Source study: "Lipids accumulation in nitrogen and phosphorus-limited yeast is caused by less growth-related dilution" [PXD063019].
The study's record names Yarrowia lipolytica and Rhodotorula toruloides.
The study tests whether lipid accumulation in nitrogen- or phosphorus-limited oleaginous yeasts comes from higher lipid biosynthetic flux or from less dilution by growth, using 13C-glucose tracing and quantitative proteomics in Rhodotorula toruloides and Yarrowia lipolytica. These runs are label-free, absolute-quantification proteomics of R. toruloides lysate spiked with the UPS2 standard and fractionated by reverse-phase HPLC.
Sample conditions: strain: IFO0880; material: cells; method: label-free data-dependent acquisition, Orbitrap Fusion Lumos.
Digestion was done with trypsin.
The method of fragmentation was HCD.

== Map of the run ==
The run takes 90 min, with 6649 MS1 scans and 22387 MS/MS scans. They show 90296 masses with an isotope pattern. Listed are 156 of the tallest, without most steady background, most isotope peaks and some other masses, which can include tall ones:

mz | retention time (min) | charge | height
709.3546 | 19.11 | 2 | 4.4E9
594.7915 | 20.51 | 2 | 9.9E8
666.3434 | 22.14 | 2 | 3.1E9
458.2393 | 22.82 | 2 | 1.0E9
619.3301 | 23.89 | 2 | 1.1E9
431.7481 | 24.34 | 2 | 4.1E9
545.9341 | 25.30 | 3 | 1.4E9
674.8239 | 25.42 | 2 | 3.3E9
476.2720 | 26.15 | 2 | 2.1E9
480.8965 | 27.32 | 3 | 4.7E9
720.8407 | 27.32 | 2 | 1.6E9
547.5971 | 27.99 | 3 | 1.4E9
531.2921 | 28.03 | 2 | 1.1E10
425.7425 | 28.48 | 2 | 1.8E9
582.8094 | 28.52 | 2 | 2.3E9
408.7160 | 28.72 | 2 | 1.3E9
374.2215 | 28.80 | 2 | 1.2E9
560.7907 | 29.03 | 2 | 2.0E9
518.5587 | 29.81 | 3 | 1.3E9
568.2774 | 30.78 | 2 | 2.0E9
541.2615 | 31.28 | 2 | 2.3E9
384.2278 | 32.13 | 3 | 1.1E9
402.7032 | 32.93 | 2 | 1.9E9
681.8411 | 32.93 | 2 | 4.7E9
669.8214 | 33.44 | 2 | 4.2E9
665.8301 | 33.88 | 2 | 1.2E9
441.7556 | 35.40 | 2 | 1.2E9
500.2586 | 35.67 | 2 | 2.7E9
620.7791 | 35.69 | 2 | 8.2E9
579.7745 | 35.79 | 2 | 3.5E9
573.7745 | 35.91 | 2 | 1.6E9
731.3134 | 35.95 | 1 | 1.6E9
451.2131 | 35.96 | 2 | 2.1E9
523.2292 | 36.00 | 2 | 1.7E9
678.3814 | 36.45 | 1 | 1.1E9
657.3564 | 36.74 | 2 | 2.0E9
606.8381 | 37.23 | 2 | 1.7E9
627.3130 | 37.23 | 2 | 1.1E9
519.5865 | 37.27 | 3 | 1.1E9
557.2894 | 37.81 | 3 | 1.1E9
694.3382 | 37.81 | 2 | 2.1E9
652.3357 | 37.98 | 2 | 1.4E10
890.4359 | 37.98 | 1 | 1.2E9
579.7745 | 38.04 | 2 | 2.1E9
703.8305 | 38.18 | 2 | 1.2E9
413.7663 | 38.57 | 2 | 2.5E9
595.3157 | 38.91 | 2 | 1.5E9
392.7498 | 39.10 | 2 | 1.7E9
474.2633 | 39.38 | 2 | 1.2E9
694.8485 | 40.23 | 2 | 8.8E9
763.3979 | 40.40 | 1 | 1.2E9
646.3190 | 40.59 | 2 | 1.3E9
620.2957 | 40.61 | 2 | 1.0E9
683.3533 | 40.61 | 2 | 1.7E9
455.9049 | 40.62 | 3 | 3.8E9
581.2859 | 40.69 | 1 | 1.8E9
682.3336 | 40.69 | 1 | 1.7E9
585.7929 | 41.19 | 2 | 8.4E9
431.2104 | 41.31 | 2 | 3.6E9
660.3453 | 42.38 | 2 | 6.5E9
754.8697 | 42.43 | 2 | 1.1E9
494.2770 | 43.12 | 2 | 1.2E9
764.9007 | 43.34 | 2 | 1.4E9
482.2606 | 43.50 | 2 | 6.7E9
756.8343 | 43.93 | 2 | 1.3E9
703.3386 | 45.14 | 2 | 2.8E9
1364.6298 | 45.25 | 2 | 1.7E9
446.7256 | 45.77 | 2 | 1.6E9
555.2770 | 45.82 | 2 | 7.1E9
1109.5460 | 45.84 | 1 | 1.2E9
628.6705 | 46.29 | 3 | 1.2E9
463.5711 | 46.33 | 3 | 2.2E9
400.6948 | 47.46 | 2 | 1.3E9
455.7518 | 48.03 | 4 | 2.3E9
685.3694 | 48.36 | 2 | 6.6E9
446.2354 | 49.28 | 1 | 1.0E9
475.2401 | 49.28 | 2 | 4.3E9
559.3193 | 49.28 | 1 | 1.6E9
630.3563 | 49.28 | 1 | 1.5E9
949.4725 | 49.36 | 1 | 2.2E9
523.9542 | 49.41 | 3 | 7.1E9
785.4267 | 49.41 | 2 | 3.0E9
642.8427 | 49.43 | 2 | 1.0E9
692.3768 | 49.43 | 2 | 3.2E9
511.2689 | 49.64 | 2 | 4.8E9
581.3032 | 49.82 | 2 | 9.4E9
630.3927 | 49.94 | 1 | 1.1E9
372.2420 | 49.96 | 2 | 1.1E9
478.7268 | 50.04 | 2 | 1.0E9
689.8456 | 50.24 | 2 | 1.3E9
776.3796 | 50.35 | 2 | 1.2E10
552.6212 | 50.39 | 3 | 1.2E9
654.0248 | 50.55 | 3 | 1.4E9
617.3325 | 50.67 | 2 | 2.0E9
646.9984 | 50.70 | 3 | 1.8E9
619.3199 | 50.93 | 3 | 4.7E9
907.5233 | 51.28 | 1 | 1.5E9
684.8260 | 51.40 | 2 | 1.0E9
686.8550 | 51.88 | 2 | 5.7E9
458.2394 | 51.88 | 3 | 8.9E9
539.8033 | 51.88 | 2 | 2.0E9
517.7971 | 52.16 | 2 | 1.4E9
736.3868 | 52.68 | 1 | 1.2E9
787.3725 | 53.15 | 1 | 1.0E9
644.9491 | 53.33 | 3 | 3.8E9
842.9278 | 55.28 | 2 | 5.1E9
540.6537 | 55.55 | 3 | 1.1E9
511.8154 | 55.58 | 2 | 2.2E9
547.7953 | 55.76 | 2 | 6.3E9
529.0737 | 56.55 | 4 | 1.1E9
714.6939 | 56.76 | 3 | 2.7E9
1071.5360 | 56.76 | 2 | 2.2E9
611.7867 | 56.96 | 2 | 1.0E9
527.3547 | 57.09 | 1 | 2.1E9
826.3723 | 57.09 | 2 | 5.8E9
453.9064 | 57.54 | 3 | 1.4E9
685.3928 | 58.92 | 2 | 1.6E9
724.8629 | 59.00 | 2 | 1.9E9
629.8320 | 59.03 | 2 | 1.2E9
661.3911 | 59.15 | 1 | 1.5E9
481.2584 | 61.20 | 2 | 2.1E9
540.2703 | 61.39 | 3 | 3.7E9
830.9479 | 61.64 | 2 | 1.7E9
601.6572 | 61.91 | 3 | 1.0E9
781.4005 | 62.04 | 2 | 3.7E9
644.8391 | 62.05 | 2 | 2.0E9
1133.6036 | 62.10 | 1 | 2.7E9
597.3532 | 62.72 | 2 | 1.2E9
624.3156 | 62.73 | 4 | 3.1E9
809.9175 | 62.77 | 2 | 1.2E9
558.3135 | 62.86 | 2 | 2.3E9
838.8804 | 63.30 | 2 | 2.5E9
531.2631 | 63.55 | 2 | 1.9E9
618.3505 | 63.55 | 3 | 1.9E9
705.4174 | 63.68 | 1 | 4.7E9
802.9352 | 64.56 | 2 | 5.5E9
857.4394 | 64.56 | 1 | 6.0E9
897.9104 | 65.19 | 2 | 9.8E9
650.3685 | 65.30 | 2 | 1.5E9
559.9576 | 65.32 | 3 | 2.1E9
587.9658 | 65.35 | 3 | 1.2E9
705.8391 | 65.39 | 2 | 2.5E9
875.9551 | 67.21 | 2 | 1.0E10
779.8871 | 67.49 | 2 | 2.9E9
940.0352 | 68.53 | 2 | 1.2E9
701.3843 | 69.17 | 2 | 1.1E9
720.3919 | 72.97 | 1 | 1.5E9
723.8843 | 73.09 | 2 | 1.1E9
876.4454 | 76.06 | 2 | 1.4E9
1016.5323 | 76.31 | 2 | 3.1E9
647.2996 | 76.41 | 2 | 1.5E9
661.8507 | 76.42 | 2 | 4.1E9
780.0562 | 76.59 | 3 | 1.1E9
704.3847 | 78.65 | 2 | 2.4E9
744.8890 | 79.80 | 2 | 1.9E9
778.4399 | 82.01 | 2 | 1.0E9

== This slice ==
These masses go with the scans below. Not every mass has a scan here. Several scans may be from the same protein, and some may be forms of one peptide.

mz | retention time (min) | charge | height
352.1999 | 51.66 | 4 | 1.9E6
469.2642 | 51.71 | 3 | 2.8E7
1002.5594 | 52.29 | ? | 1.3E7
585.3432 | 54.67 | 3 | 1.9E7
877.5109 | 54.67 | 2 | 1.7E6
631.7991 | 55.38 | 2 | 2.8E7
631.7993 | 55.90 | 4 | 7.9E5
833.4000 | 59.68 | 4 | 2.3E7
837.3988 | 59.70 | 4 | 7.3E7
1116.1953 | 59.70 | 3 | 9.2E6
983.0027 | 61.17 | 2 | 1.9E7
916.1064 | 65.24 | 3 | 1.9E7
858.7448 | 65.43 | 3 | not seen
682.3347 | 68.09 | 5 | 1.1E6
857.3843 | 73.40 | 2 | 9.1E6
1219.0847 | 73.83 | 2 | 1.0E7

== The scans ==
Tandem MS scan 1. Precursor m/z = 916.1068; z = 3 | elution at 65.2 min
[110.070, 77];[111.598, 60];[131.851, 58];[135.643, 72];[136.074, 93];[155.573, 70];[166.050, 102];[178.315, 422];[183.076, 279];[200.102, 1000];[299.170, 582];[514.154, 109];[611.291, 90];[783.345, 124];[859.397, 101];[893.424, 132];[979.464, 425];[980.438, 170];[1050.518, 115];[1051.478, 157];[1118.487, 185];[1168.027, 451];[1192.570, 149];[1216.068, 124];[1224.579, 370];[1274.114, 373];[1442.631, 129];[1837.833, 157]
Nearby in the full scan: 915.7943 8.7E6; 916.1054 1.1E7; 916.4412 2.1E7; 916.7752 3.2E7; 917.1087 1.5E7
Possible peptides:
  AQVIVM[Oxidation]NHPGQIGNGYAPVLDC[Nethylmaleimide]HTA (prob. 65%)
  AQVIVMNH[Oxidation]PGQIGNGYAPVLDC[Nethylmaleimide]HTA (prob. 15%)
  AQVIVMNHP[Oxidation]GQIGNGYAPVLDC[Nethylmaleimide]HTA (prob. 10%)
Same sequence; the site is what is uncertain.
Source protein: Elongation factor 1-alpha (AAT19DRAFT_12693, A0A2T0AH02)
Peak annotations for the leading candidate: 200.102 -> b2, 299.170 -> b3, 1168.027 -> y21++, 979.464 -> y18-NH3++, 1274.114 -> y23++, 1224.579 -> y22++, 183.076 -> b2-NH3, 1118.487 -> y20++, 980.438 -> y8, 1051.478 -> y9, 1837.833 -> y17, 1192.570 -> y22-CH4SO++, 1442.631 -> y13, 1216.068 -> y22-NH3++, 136.074 -> imm Y, 110.070 -> imm H

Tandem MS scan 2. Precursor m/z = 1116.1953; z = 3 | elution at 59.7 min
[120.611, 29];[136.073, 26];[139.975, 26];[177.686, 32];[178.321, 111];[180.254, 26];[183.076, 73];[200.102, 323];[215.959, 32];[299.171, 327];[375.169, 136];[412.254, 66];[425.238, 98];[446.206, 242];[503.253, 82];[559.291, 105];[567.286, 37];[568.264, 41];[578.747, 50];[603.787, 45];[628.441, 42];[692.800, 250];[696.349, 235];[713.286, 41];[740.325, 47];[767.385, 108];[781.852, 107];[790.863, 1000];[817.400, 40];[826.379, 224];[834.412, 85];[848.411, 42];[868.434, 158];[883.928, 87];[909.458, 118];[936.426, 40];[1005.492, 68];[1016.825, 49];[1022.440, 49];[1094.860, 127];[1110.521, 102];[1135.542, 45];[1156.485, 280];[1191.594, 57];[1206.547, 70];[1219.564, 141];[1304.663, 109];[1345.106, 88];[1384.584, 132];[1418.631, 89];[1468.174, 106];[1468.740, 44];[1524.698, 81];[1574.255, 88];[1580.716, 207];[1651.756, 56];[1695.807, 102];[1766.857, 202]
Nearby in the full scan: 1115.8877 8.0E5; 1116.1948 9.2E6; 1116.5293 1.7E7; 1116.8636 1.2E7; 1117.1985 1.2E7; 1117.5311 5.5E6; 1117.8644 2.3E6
Possible peptides:
  AQVIVM[Oxidation]NHPGQIGNGYAPVLDC[Trioxidation]HTAHIAC[Nethylmaleimide]K (prob. 85%)
  none of these (prob. 15%)
Source protein: Elongation factor 1-alpha (AAT19DRAFT_12693, A0A2T0AH02)
Peak annotations: 790.863 -> y13++, 299.171 -> b3, 200.102 -> b2, 1156.485 -> y9, 692.800 -> y11++, 446.206 -> y3, 696.349 -> y5, 826.379 -> y14++, 1580.716 -> y13, 1766.857 -> b17, 868.434 -> y7, 1219.564 -> y22++, 375.169 -> y2, 1384.584 -> y11, 1094.860 -> precursor-CH4SO+++, 909.458 -> b8, 1304.663 -> b12, 767.385 -> y6, 781.852 -> y13-H2O++, 1468.174 -> y26++, 559.291 -> y4, 1110.521 -> precursor-NH3+++, 1695.807 -> b16, 425.238 -> internal PVLD, 1418.631 -> y25++, 1345.106 -> y24++, 1574.255 -> y28++, 883.928 -> b17++, 503.253 -> y8++, 1524.698 -> y27++, 183.076 -> b2-NH3, 1005.492 -> y8, 412.254 -> b4, 1191.594 -> b11, 1651.756 -> y14, 578.747 -> y9++, 848.411 -> b16++, 713.286 -> internal PVLDC[Trioxidation]H, 936.426 -> y16++, 567.286 -> internal PGQIGN

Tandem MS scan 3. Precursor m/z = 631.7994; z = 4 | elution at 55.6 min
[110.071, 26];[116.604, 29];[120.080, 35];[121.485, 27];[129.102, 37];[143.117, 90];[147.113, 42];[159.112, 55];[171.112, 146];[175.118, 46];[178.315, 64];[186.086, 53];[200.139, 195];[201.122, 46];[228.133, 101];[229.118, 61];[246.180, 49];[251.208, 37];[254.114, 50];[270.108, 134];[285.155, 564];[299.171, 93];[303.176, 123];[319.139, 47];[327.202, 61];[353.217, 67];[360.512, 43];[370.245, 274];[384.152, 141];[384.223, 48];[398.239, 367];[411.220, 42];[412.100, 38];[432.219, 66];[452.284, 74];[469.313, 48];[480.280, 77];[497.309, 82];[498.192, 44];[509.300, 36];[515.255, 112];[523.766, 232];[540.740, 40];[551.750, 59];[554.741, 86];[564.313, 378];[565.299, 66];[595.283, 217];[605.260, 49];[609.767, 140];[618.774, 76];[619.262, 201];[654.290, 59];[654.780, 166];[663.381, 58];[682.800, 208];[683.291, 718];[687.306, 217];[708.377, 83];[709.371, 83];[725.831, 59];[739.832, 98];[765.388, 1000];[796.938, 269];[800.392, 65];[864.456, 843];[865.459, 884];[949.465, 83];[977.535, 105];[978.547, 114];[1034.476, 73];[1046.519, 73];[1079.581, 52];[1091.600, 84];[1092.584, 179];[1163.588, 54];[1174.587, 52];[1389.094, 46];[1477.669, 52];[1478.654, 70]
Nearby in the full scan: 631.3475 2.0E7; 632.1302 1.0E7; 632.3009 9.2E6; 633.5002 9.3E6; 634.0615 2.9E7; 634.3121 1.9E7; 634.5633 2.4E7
Possible peptides:
  SVEM[Oxidation]HHEQ[Deamidated]LEAGLPGDNVGFNVK (prob. 60%)
  SVEMH[Oxidation]HEQ[Deamidated]LEAGLPGDNVGFNVK (prob. 15%)
  SVEMHH[Oxidation]EQ[Deamidated]LEAGLPGDNVGFNVK (prob. 15%)
Same sequence; the site is what is uncertain.
Source protein: Elongation factor 1-alpha (AAT19DRAFT_12693, A0A2T0AH02)
Peak annotations for the leading candidate: 765.388 -> y15++, 683.291 -> b12++, 564.313 -> y5, 523.766 -> y10++, 619.262 -> b10++, 654.780 -> b11++, 384.152 -> internal PGDN, 270.108 -> internal PGD, 515.255 -> y10-NH3++, 739.832 -> b13++, 554.741 -> b9++, 949.465 -> y9, 1046.519 -> y10, 1478.654 -> b13, 654.290 -> b18+++, 663.381 -> y6, 159.112 -> a2, 246.180 -> y2, 319.139 -> internal GFN, 498.192 -> b8++, 147.113 -> y1, 129.102 -> y1-H2O, 120.080 -> imm F, 110.071 -> imm H

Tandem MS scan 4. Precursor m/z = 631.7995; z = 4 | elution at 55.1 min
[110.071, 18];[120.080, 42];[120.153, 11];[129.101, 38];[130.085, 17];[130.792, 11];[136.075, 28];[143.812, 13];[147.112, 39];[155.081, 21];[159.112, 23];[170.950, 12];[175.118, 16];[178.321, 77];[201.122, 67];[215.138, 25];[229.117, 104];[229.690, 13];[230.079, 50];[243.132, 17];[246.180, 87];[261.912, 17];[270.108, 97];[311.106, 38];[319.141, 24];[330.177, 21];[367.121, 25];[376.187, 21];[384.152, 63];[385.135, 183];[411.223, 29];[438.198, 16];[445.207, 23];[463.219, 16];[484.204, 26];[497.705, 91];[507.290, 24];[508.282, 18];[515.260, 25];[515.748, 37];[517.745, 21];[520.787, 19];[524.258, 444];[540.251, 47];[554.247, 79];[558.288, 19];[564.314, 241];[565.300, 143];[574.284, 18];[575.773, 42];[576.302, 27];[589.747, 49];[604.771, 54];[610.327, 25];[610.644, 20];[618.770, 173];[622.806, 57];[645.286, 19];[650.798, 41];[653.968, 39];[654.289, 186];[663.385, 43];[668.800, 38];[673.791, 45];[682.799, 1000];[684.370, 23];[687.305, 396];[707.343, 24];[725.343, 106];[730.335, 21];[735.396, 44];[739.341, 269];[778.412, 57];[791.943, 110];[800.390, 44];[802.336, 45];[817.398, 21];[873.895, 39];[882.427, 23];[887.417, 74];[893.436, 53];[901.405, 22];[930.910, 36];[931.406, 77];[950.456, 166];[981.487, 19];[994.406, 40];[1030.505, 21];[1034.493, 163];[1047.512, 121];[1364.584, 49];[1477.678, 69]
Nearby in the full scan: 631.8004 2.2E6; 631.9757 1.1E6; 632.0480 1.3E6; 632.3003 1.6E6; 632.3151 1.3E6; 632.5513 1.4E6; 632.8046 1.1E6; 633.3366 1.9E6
Possible peptides:
  SVEM[Oxidation]HHEQLEAGLPGDN[Deamidated]VGFNVK (prob. 65%)
  SVEMH[Oxidation]HEQLEAGLPGDN[Deamidated]VGFNVK (prob. 15%)
  SVEMHH[Oxidation]EQLEAGLPGDN[Deamidated]VGFNVK (prob. 15%)
Same sequence; the site is what is uncertain.
Source protein: Elongation factor 1-alpha (AAT19DRAFT_12693, A0A2T0AH02)
Peak annotations for the leading candidate: 682.799 -> b12++, 524.258 -> y10++, 739.341 -> b13++, 564.314 -> y5, 654.289 -> b11++, 385.135 -> internal PGDN[Deamidated], 618.770 -> b10++, 950.456 -> y9, 1047.512 -> y10, 229.117 -> internal VE, 270.108 -> internal PGD, 497.705 -> b8++, 246.180 -> y2, 554.247 -> b9++, 931.406 -> b17++, 1477.678 -> b13, 201.122 -> internal VE-CO, 778.412 -> y7, 893.436 -> y8, 1364.584 -> b12, 673.791 -> b12-H2O++, 663.385 -> y6, 120.080 -> imm F, 994.406 -> b8, 873.895 -> b16++, 147.112 -> y1, 129.101 -> y1-H2O, 515.748 -> y10-NH3++, 484.204 -> internal PGDN[Deamidated]V, 515.260 -> y10-H2O++, 215.138 -> internal LE-CO, 507.290 -> y4, 319.141 -> internal GFN, 159.112 -> a2, 730.335 -> b13-H2O++, 155.081 -> internal PG, 645.286 -> b11-H2O++, 110.071 -> imm H, 243.132 -> internal LE, 130.085 -> y1-NH3

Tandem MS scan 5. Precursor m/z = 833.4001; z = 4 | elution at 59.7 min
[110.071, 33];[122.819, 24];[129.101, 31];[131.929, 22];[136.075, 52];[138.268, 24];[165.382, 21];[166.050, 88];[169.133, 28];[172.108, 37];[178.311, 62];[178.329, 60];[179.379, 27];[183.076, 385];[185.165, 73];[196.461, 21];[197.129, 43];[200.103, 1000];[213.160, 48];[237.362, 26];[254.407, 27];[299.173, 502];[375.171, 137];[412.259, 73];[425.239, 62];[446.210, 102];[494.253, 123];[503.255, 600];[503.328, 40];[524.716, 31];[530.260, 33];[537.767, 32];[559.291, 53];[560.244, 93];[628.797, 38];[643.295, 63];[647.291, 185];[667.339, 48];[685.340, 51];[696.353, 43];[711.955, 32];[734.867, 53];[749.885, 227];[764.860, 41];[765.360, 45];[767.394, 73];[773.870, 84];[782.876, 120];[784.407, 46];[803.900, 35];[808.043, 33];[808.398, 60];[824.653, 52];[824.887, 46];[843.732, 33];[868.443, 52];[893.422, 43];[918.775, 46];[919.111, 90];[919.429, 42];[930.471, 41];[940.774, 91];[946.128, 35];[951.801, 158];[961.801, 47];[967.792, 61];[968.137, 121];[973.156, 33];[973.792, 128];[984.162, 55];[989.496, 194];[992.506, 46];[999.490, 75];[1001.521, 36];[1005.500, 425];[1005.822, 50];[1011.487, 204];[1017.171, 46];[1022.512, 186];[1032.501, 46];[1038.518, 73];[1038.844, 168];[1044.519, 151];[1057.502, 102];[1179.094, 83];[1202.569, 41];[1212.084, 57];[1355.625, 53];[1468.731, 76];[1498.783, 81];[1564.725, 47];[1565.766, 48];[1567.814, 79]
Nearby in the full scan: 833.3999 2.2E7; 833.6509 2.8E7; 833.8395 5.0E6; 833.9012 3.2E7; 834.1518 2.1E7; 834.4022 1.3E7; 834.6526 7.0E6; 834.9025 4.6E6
Possible peptides: not identified

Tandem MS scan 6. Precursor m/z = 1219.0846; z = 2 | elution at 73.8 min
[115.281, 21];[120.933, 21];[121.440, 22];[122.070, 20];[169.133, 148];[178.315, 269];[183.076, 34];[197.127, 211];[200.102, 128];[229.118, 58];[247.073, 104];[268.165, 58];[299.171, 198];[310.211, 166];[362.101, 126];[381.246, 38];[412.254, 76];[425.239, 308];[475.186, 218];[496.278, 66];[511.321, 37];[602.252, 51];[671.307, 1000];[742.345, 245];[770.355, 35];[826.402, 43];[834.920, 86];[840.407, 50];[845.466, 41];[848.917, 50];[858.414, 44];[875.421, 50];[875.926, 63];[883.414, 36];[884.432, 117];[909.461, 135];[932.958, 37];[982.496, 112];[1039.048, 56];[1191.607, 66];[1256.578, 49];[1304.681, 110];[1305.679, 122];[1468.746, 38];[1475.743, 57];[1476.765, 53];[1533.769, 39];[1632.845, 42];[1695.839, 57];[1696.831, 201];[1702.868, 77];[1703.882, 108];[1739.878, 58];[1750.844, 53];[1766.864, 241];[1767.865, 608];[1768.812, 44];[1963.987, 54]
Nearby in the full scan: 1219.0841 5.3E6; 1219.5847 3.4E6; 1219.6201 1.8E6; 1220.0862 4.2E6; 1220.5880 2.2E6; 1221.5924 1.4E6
Relative to scan 2, this peptide measures about 909.41 Da lighter. Recurring here: that scan's b2, b3, b4, b8, b11, b12, b16 and b17. Shifted by that mass: scan 2's y9 to 247.073 (y1 here), y11 to 475.186 (y3 here), y13 to 671.307 (y5 here), y14 to 742.345 (y6 here).
Possible peptides:
  AQVIVM[Oxidation]NHPGQIGNGYAPVLDC[Nethylmaleimide] (prob. 85%)
  AQVIVMNH[Oxidation]PGQIGNGYAPVLDC[Nethylmaleimide] (prob. 15%)
Same sequence; the site is what is uncertain.
Source protein: Elongation factor 1-alpha (AAT19DRAFT_12693, A0A2T0AH02)
Peak annotations for the leading candidate: 671.307 -> y5, 425.239 -> internal PVLD, 742.345 -> y6, 1766.864 -> b17, 475.186 -> y3, 197.127 -> internal PV, 299.171 -> b3, 310.211 -> internal PVL, 169.133 -> internal PV-CO, 909.461 -> b8, 200.102 -> b2, 362.101 -> y2, 1305.679 -> b12 iso1, 1304.681 -> b12, 1703.882 -> b17-CH4SO iso1, 247.073 -> y1, 1702.868 -> b17-CH4SO, 412.254 -> b4, 1191.607 -> b11, 875.926 -> b17-NH3++ iso1, 268.165 -> internal APV, 229.118 -> internal LD, 1475.743 -> b14, 1695.839 -> b16, 875.421 -> b17-NH3++, 845.466 -> b8-CH4SO, 511.321 -> b5, 183.076 -> b2-NH3

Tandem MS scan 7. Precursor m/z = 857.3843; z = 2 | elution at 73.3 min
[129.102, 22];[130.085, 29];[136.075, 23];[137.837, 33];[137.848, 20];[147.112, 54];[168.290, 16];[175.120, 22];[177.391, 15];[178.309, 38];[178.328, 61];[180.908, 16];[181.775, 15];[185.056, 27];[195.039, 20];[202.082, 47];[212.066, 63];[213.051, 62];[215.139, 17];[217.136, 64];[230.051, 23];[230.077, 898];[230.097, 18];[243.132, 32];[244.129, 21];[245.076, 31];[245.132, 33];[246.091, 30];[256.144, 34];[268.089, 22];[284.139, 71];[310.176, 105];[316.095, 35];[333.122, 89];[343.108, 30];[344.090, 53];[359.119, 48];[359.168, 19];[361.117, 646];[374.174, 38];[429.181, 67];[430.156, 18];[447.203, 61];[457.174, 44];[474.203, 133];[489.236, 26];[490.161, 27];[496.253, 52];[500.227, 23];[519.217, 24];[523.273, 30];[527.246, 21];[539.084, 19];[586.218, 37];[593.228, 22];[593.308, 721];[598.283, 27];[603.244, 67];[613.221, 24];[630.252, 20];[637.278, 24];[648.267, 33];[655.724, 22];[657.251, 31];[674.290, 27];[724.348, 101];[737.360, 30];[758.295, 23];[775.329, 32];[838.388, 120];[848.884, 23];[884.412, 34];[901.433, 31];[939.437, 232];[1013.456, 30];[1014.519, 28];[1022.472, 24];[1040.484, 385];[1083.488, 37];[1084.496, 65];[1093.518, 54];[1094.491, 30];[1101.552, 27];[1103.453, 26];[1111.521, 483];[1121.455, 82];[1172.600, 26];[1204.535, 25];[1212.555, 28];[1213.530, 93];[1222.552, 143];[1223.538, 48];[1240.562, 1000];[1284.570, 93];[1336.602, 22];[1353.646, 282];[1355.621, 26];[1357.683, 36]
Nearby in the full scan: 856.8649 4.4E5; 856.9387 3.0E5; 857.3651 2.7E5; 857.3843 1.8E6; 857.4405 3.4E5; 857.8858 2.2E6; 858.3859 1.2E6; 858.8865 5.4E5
Possible peptides:
  DNMIEATTNMPWYK (prob. 99%)
Source protein: Elongation factor 1-alpha (AAT19DRAFT_12693, A0A2T0AH02)
Peak annotations: 1240.562 -> y10, 230.077 -> b2, 593.308 -> y4, 361.117 -> b3, 1111.521 -> y9, 1040.484 -> y8, 1353.646 -> y11, 939.437 -> y7, 1222.552 -> y10-H2O, 474.203 -> b4, 838.388 -> y6, 310.176 -> y2, 724.348 -> y5, 333.122 -> a3, 1121.455 -> b10, 284.139 -> internal PW, 603.244 -> b5, 217.136 -> internal MI-CO, 212.066 -> b2-H2O, 213.051 -> b2-NH3, 447.203 -> internal PWY, 1093.518 -> y9-H2O, 147.112 -> y1, 344.090 -> b3-NH3, 496.253 -> y3, 1223.538 -> y10-NH3, 202.082 -> a2, 457.174 -> b4-NH3, 374.174 -> internal MIE, 586.218 -> b5-NH3, 256.144 -> internal PW-CO, 245.132 -> internal MI, 775.329 -> b7, 243.132 -> internal IE, 657.251 -> b6-NH3, 343.108 -> b3-H2O, 246.091 -> internal NM, 1094.491 -> y9-NH3, 130.085 -> y1-NH3, 1103.453 -> b10-H2O, 1022.472 -> y8-H2O, 136.075 -> imm Y, 758.295 -> b7-NH3, 129.102 -> y1-H2O, 215.139 -> internal IE-CO

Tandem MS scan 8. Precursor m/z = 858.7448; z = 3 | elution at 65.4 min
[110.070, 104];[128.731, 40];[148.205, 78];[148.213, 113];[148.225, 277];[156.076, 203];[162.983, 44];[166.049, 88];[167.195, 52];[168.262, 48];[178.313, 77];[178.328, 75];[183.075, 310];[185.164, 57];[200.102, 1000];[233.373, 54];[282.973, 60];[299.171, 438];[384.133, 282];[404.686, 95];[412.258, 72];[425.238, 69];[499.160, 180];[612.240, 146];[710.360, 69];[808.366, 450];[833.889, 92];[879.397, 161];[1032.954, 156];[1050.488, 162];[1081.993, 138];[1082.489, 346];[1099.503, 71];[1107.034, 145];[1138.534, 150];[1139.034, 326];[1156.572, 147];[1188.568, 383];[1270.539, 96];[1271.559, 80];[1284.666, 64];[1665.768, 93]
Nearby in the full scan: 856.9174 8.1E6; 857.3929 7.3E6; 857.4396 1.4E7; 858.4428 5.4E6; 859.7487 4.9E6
Relative to scan 6, this peptide measures about 137.06 Da heavier. Recurring here: that scan's b2, b3 and b4. Moved by the same mass: that scan's y1 to 384.133 (y2 here), y2 to 499.160 (y3 here), y3 to 612.240 (y4 here), y5 to 808.366 (y6 here), y6 to 879.397 (y7 here).
Possible peptides:
  AQVIVM[Oxidation]NHPGQIGNGYAPVLDC[Nethylmaleimide]H (prob. 75%)
  AQVIVMNH[Oxidation]PGQIGNGYAPVLDC[Nethylmaleimide]H (prob. 20%)
Same sequence; the site is what is uncertain.
Source protein: Elongation factor 1-alpha (AAT19DRAFT_12693, A0A2T0AH02)
Peak annotations for the leading candidate: 200.102 -> b2, 808.366 -> y6, 299.171 -> b3, 1082.489 -> y19++ iso1, 1139.034 -> y20++ iso1, 183.075 -> b2-NH3, 384.133 -> y2, 156.076 -> y1, 499.160 -> y3, 879.397 -> y7, 1138.534 -> y20++, 612.240 -> y4, 1081.993 -> y19++, 110.070 -> imm H, 1270.539 -> y11, 404.686 -> y6++, 1665.768 -> y15, 412.258 -> b4, 1099.503 -> y9, 425.238 -> internal PVLD

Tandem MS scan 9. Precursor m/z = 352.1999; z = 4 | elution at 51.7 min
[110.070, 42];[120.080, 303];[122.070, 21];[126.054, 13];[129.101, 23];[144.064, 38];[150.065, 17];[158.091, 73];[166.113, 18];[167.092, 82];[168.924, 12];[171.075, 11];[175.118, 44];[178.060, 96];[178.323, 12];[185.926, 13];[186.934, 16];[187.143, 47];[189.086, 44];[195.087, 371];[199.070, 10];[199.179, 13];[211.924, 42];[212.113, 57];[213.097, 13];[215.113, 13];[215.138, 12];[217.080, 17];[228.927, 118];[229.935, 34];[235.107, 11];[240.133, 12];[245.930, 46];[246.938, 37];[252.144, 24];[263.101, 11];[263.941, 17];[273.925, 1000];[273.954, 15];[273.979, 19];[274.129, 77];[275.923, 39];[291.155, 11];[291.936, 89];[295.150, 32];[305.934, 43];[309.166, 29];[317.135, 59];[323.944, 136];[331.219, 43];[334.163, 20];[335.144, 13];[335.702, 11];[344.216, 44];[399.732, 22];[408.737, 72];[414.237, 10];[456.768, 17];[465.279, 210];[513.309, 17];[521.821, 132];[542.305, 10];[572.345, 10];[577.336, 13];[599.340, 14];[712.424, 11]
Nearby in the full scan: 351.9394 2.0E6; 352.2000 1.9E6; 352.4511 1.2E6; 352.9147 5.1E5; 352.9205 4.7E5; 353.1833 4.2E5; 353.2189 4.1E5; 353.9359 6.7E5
Possible peptides:
  FDTLIEKIDRR (prob. 50%)
  FDTLLEKIDRR (prob. 50%)
The I/L forms fit the peaks equally well.
Source protein: Elongation factor 1-alpha (AAT19DRAFT_12693, A0A2T0AH02)
Peak annotations for the leading candidate: 120.080 -> imm F, 465.279 -> y7++, 521.821 -> y8++, 158.091 -> y1-NH3, 408.737 -> y6++, 344.216 -> y5++, 175.118 -> y1, 331.219 -> y2, 399.732 -> y6-H2O++, 166.113 -> y2++, 513.309 -> y8-NH3++, 456.768 -> y7-NH3++, 215.113 -> y3-NH3++, 263.101 -> b2, 335.702 -> y5-NH3++, 235.107 -> a2, 542.305 -> y4-NH3, 572.345 -> y9++

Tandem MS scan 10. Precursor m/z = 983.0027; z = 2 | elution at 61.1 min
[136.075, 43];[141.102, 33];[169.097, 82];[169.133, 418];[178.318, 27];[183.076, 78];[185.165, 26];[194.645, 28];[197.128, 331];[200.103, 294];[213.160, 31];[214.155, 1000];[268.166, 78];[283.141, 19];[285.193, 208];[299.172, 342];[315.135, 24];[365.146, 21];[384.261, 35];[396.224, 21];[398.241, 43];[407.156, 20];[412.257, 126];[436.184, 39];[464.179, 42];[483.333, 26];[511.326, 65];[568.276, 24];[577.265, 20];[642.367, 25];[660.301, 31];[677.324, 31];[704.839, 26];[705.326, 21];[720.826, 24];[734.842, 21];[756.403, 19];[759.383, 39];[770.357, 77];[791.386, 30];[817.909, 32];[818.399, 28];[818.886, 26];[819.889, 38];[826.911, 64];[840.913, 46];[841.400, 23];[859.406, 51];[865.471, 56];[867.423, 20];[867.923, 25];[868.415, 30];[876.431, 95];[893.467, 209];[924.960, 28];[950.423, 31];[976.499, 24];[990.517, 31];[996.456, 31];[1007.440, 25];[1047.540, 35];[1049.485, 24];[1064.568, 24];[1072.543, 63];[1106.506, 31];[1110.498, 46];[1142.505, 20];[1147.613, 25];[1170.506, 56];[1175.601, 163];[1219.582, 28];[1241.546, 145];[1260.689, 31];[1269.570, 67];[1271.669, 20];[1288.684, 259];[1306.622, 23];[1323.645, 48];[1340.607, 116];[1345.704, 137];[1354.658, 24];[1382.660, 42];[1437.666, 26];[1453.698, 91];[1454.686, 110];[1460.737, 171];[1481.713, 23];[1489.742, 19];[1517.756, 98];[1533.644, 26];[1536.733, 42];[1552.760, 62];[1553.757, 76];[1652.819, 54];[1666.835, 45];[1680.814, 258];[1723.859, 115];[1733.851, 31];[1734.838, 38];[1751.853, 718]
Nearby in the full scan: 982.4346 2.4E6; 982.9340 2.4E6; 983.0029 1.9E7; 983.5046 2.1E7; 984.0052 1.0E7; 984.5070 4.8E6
Against scan 6, this peptide measures about 472.16 Da lighter. Recurring here: scan 6's b2, b3, b4 and b5.
Possible peptides:
  AQVIVMNHPGQIGNGYAPV (prob. 99%)
Source protein: Elongation factor 1-alpha (AAT19DRAFT_12693, A0A2T0AH02)
Peak annotations: 299.172 -> b3, 197.128 -> y2-H2O, 200.103 -> b2, 1288.684 -> b12, 893.467 -> b8, 1175.601 -> b11, 1345.704 -> b13, 412.257 -> b4, 1454.686 -> y14, 183.076 -> b2-NH3, 268.166 -> y3-H2O, 1553.757 -> y15, 511.326 -> b5, 1072.543 -> y11, 865.471 -> a8, 1323.645 -> y13, 1666.835 -> y16, 136.075 -> imm Y, 1536.733 -> y15-NH3, 384.261 -> a4, 1047.540 -> b10, 660.301 -> y7-NH3, 1260.689 -> a12, 677.324 -> y7, 990.517 -> b9, 1733.851 -> b17-NH3, 1437.666 -> y14-NH3, 483.333 -> a5, 642.367 -> b6, 867.923 -> b17-NH3++ iso1, 1306.622 -> y13-NH3, 396.224 -> internal PGQI, 1271.669 -> b12-NH3, 867.423 -> b17-NH3++, 756.403 -> b7, 283.141 -> internal PGQ

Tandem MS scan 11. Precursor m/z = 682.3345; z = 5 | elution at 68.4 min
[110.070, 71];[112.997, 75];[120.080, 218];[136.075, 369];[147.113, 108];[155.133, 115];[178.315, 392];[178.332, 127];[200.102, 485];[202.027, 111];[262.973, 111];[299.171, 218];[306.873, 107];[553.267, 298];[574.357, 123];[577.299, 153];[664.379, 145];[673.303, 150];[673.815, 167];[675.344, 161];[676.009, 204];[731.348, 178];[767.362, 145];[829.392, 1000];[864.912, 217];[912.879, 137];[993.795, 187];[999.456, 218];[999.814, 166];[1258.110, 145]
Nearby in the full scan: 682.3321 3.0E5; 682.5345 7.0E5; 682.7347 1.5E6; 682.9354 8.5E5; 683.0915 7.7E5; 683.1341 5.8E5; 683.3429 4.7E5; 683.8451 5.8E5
Possible peptides:
  AQVIVMNHPGQIGNGYAPVLDC[Nethylmaleimide]HTAHIAC[Nethylmaleimide]K (prob. 90%)
Source protein: Elongation factor 1-alpha (AAT19DRAFT_12693, A0A2T0AH02)
Peak annotations: 829.392 -> y13++, 200.102 -> b2, 136.075 -> imm Y, 553.267 -> y13+++, 299.171 -> b3, 999.456 -> y26+++, 864.912 -> y14++, 731.348 -> y11++, 1258.110 -> y22++, 147.113 -> y1, 110.070 -> imm H

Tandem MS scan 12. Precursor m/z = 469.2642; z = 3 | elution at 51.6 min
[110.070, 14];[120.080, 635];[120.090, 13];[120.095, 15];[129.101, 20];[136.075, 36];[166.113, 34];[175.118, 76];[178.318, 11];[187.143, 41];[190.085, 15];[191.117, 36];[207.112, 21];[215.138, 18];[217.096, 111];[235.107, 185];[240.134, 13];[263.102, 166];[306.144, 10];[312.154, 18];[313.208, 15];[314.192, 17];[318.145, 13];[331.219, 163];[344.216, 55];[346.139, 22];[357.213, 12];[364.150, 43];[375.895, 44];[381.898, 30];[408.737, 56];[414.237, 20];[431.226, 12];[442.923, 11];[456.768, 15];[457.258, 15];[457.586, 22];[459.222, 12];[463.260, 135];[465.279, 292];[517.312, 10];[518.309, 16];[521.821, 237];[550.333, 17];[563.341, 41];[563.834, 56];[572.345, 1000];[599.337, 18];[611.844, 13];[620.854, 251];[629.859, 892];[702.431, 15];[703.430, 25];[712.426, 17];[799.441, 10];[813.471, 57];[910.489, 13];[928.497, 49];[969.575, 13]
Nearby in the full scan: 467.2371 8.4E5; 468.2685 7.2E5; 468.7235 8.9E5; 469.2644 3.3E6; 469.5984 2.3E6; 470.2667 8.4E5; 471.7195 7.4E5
Possible peptides:
  FDTLIEKIDRR (prob. 50%)
  FDTLLEKIDRR (prob. 50%)
The I/L forms fit the peaks equally well.
Source protein: Elongation factor 1-alpha (AAT19DRAFT_12693, A0A2T0AH02)
Peak annotations for the leading candidate: 572.345 -> y9++, 629.859 -> y10++, 120.080 -> imm F, 465.279 -> y7++, 620.854 -> y10-H2O++, 521.821 -> y8++, 235.107 -> a2, 263.102 -> b2, 331.219 -> y2, 463.260 -> precursor-H2O+++, 175.118 -> y1, 563.834 -> y9-NH3++, 408.737 -> y6++, 344.216 -> y5++, 364.150 -> b3, 563.341 -> y9-H2O++, 187.143 -> internal TL-CO, 166.113 -> y2++, 381.898 -> y9+++, 346.139 -> b3-H2O, 215.138 -> internal TL, 314.192 -> y2-NH3, 456.768 -> y7-NH3++, 313.208 -> y2-H2O, 459.222 -> b4-H2O, 357.213 -> internal KID, 799.441 -> y6-NH3

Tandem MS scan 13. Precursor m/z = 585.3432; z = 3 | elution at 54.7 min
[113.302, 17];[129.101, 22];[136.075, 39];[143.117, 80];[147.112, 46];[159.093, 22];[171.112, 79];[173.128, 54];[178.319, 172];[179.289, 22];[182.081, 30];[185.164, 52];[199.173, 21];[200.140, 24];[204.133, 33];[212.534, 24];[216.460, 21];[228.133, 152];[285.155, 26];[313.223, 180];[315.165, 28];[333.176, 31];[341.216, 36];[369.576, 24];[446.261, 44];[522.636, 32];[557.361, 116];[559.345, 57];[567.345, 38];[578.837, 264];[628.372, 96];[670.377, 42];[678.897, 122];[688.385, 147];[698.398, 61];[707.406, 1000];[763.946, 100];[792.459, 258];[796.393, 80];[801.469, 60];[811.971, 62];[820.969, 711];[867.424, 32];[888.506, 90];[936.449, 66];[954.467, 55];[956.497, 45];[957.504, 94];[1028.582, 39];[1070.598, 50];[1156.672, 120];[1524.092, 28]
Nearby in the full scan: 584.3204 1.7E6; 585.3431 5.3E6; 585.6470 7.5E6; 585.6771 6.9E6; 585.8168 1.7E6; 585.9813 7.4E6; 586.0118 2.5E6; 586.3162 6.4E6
Possible peptides:
  IGGIGTVPVGRVETGTIK (prob. 90%)
Source protein: Elongation factor 1-alpha (AAT19DRAFT_12693, A0A2T0AH02)
Peak annotations: 707.406 -> y14++, 820.969 -> y17++, 578.837 -> y11++, 792.459 -> y16++, 313.223 -> a4, 228.133 -> b3, 688.385 -> b15-H2O++, 678.897 -> y13++, 1156.672 -> y11, 763.946 -> y15++, 628.372 -> y12++, 143.117 -> a2, 171.112 -> b2, 811.971 -> y17-H2O++, 698.398 -> y14-H2O++, 147.112 -> y1, 670.377 -> y13-NH3++, 341.216 -> b4, 285.155 -> internal GGIG, 200.140 -> a3, 129.101 -> y1-H2O

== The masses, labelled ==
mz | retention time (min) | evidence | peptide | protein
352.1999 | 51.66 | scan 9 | FDTLIEKIDRR (I or L uncertain) | Elongation factor 1-alpha (A0A2T0AH02)
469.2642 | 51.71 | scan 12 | FDTLIEKIDRR (I or L uncertain) | Elongation factor 1-alpha (A0A2T0AH02)
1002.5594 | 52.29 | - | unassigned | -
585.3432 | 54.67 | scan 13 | IGGIGTVPVGRVETGTIK | Elongation factor 1-alpha (A0A2T0AH02)
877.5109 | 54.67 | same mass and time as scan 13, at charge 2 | IGGIGTVPVGRVETGTIK | Elongation factor 1-alpha (A0A2T0AH02)
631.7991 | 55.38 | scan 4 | SVEM[Oxidation]HHEQLEAGLPGDN[Deamidated]VGFNVK (site uncertain) | Elongation factor 1-alpha (A0A2T0AH02)
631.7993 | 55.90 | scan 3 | SVEM[Oxidation]HHEQ[Deamidated]LEAGLPGDNVGFNVK (site uncertain) | Elongation factor 1-alpha (A0A2T0AH02)
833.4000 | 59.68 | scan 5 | unassigned | -
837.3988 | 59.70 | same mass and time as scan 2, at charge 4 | AQVIVM[Oxidation]NHPGQIGNGYAPVLDC[Trioxidation]HTAHIAC[Nethylmaleimide]K | Elongation factor 1-alpha (A0A2T0AH02)
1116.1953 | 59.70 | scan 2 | AQVIVM[Oxidation]NHPGQIGNGYAPVLDC[Trioxidation]HTAHIAC[Nethylmaleimide]K | Elongation factor 1-alpha (A0A2T0AH02)
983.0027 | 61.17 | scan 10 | AQVIVMNHPGQIGNGYAPV | Elongation factor 1-alpha (A0A2T0AH02)
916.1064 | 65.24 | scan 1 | AQVIVM[Oxidation]NHPGQIGNGYAPVLDC[Nethylmaleimide]HTA (site uncertain) | Elongation factor 1-alpha (A0A2T0AH02)
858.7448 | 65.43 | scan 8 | AQVIVM[Oxidation]NHPGQIGNGYAPVLDC[Nethylmaleimide]H (site uncertain) | Elongation factor 1-alpha (A0A2T0AH02)
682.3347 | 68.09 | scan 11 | AQVIVMNHPGQIGNGYAPVLDC[Nethylmaleimide]HTAHIAC[Nethylmaleimide]K | Elongation factor 1-alpha (A0A2T0AH02)
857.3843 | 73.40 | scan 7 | DNMIEATTNMPWYK | Elongation factor 1-alpha (A0A2T0AH02)
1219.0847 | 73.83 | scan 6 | AQVIVM[Oxidation]NHPGQIGNGYAPVLDC[Nethylmaleimide] (site uncertain) | Elongation factor 1-alpha (A0A2T0AH02)

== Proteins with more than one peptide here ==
- Scans 1, 2, 3, 4, 6, 7, 8, 9, 10, 11, 12 and 13: 9 peptides of Elongation factor 1-alpha (AAT19DRAFT_12693, A0A2T0AH02). These scans cover residues 197-210, 254-271, 289-311 and 340-380 of its 461 residues.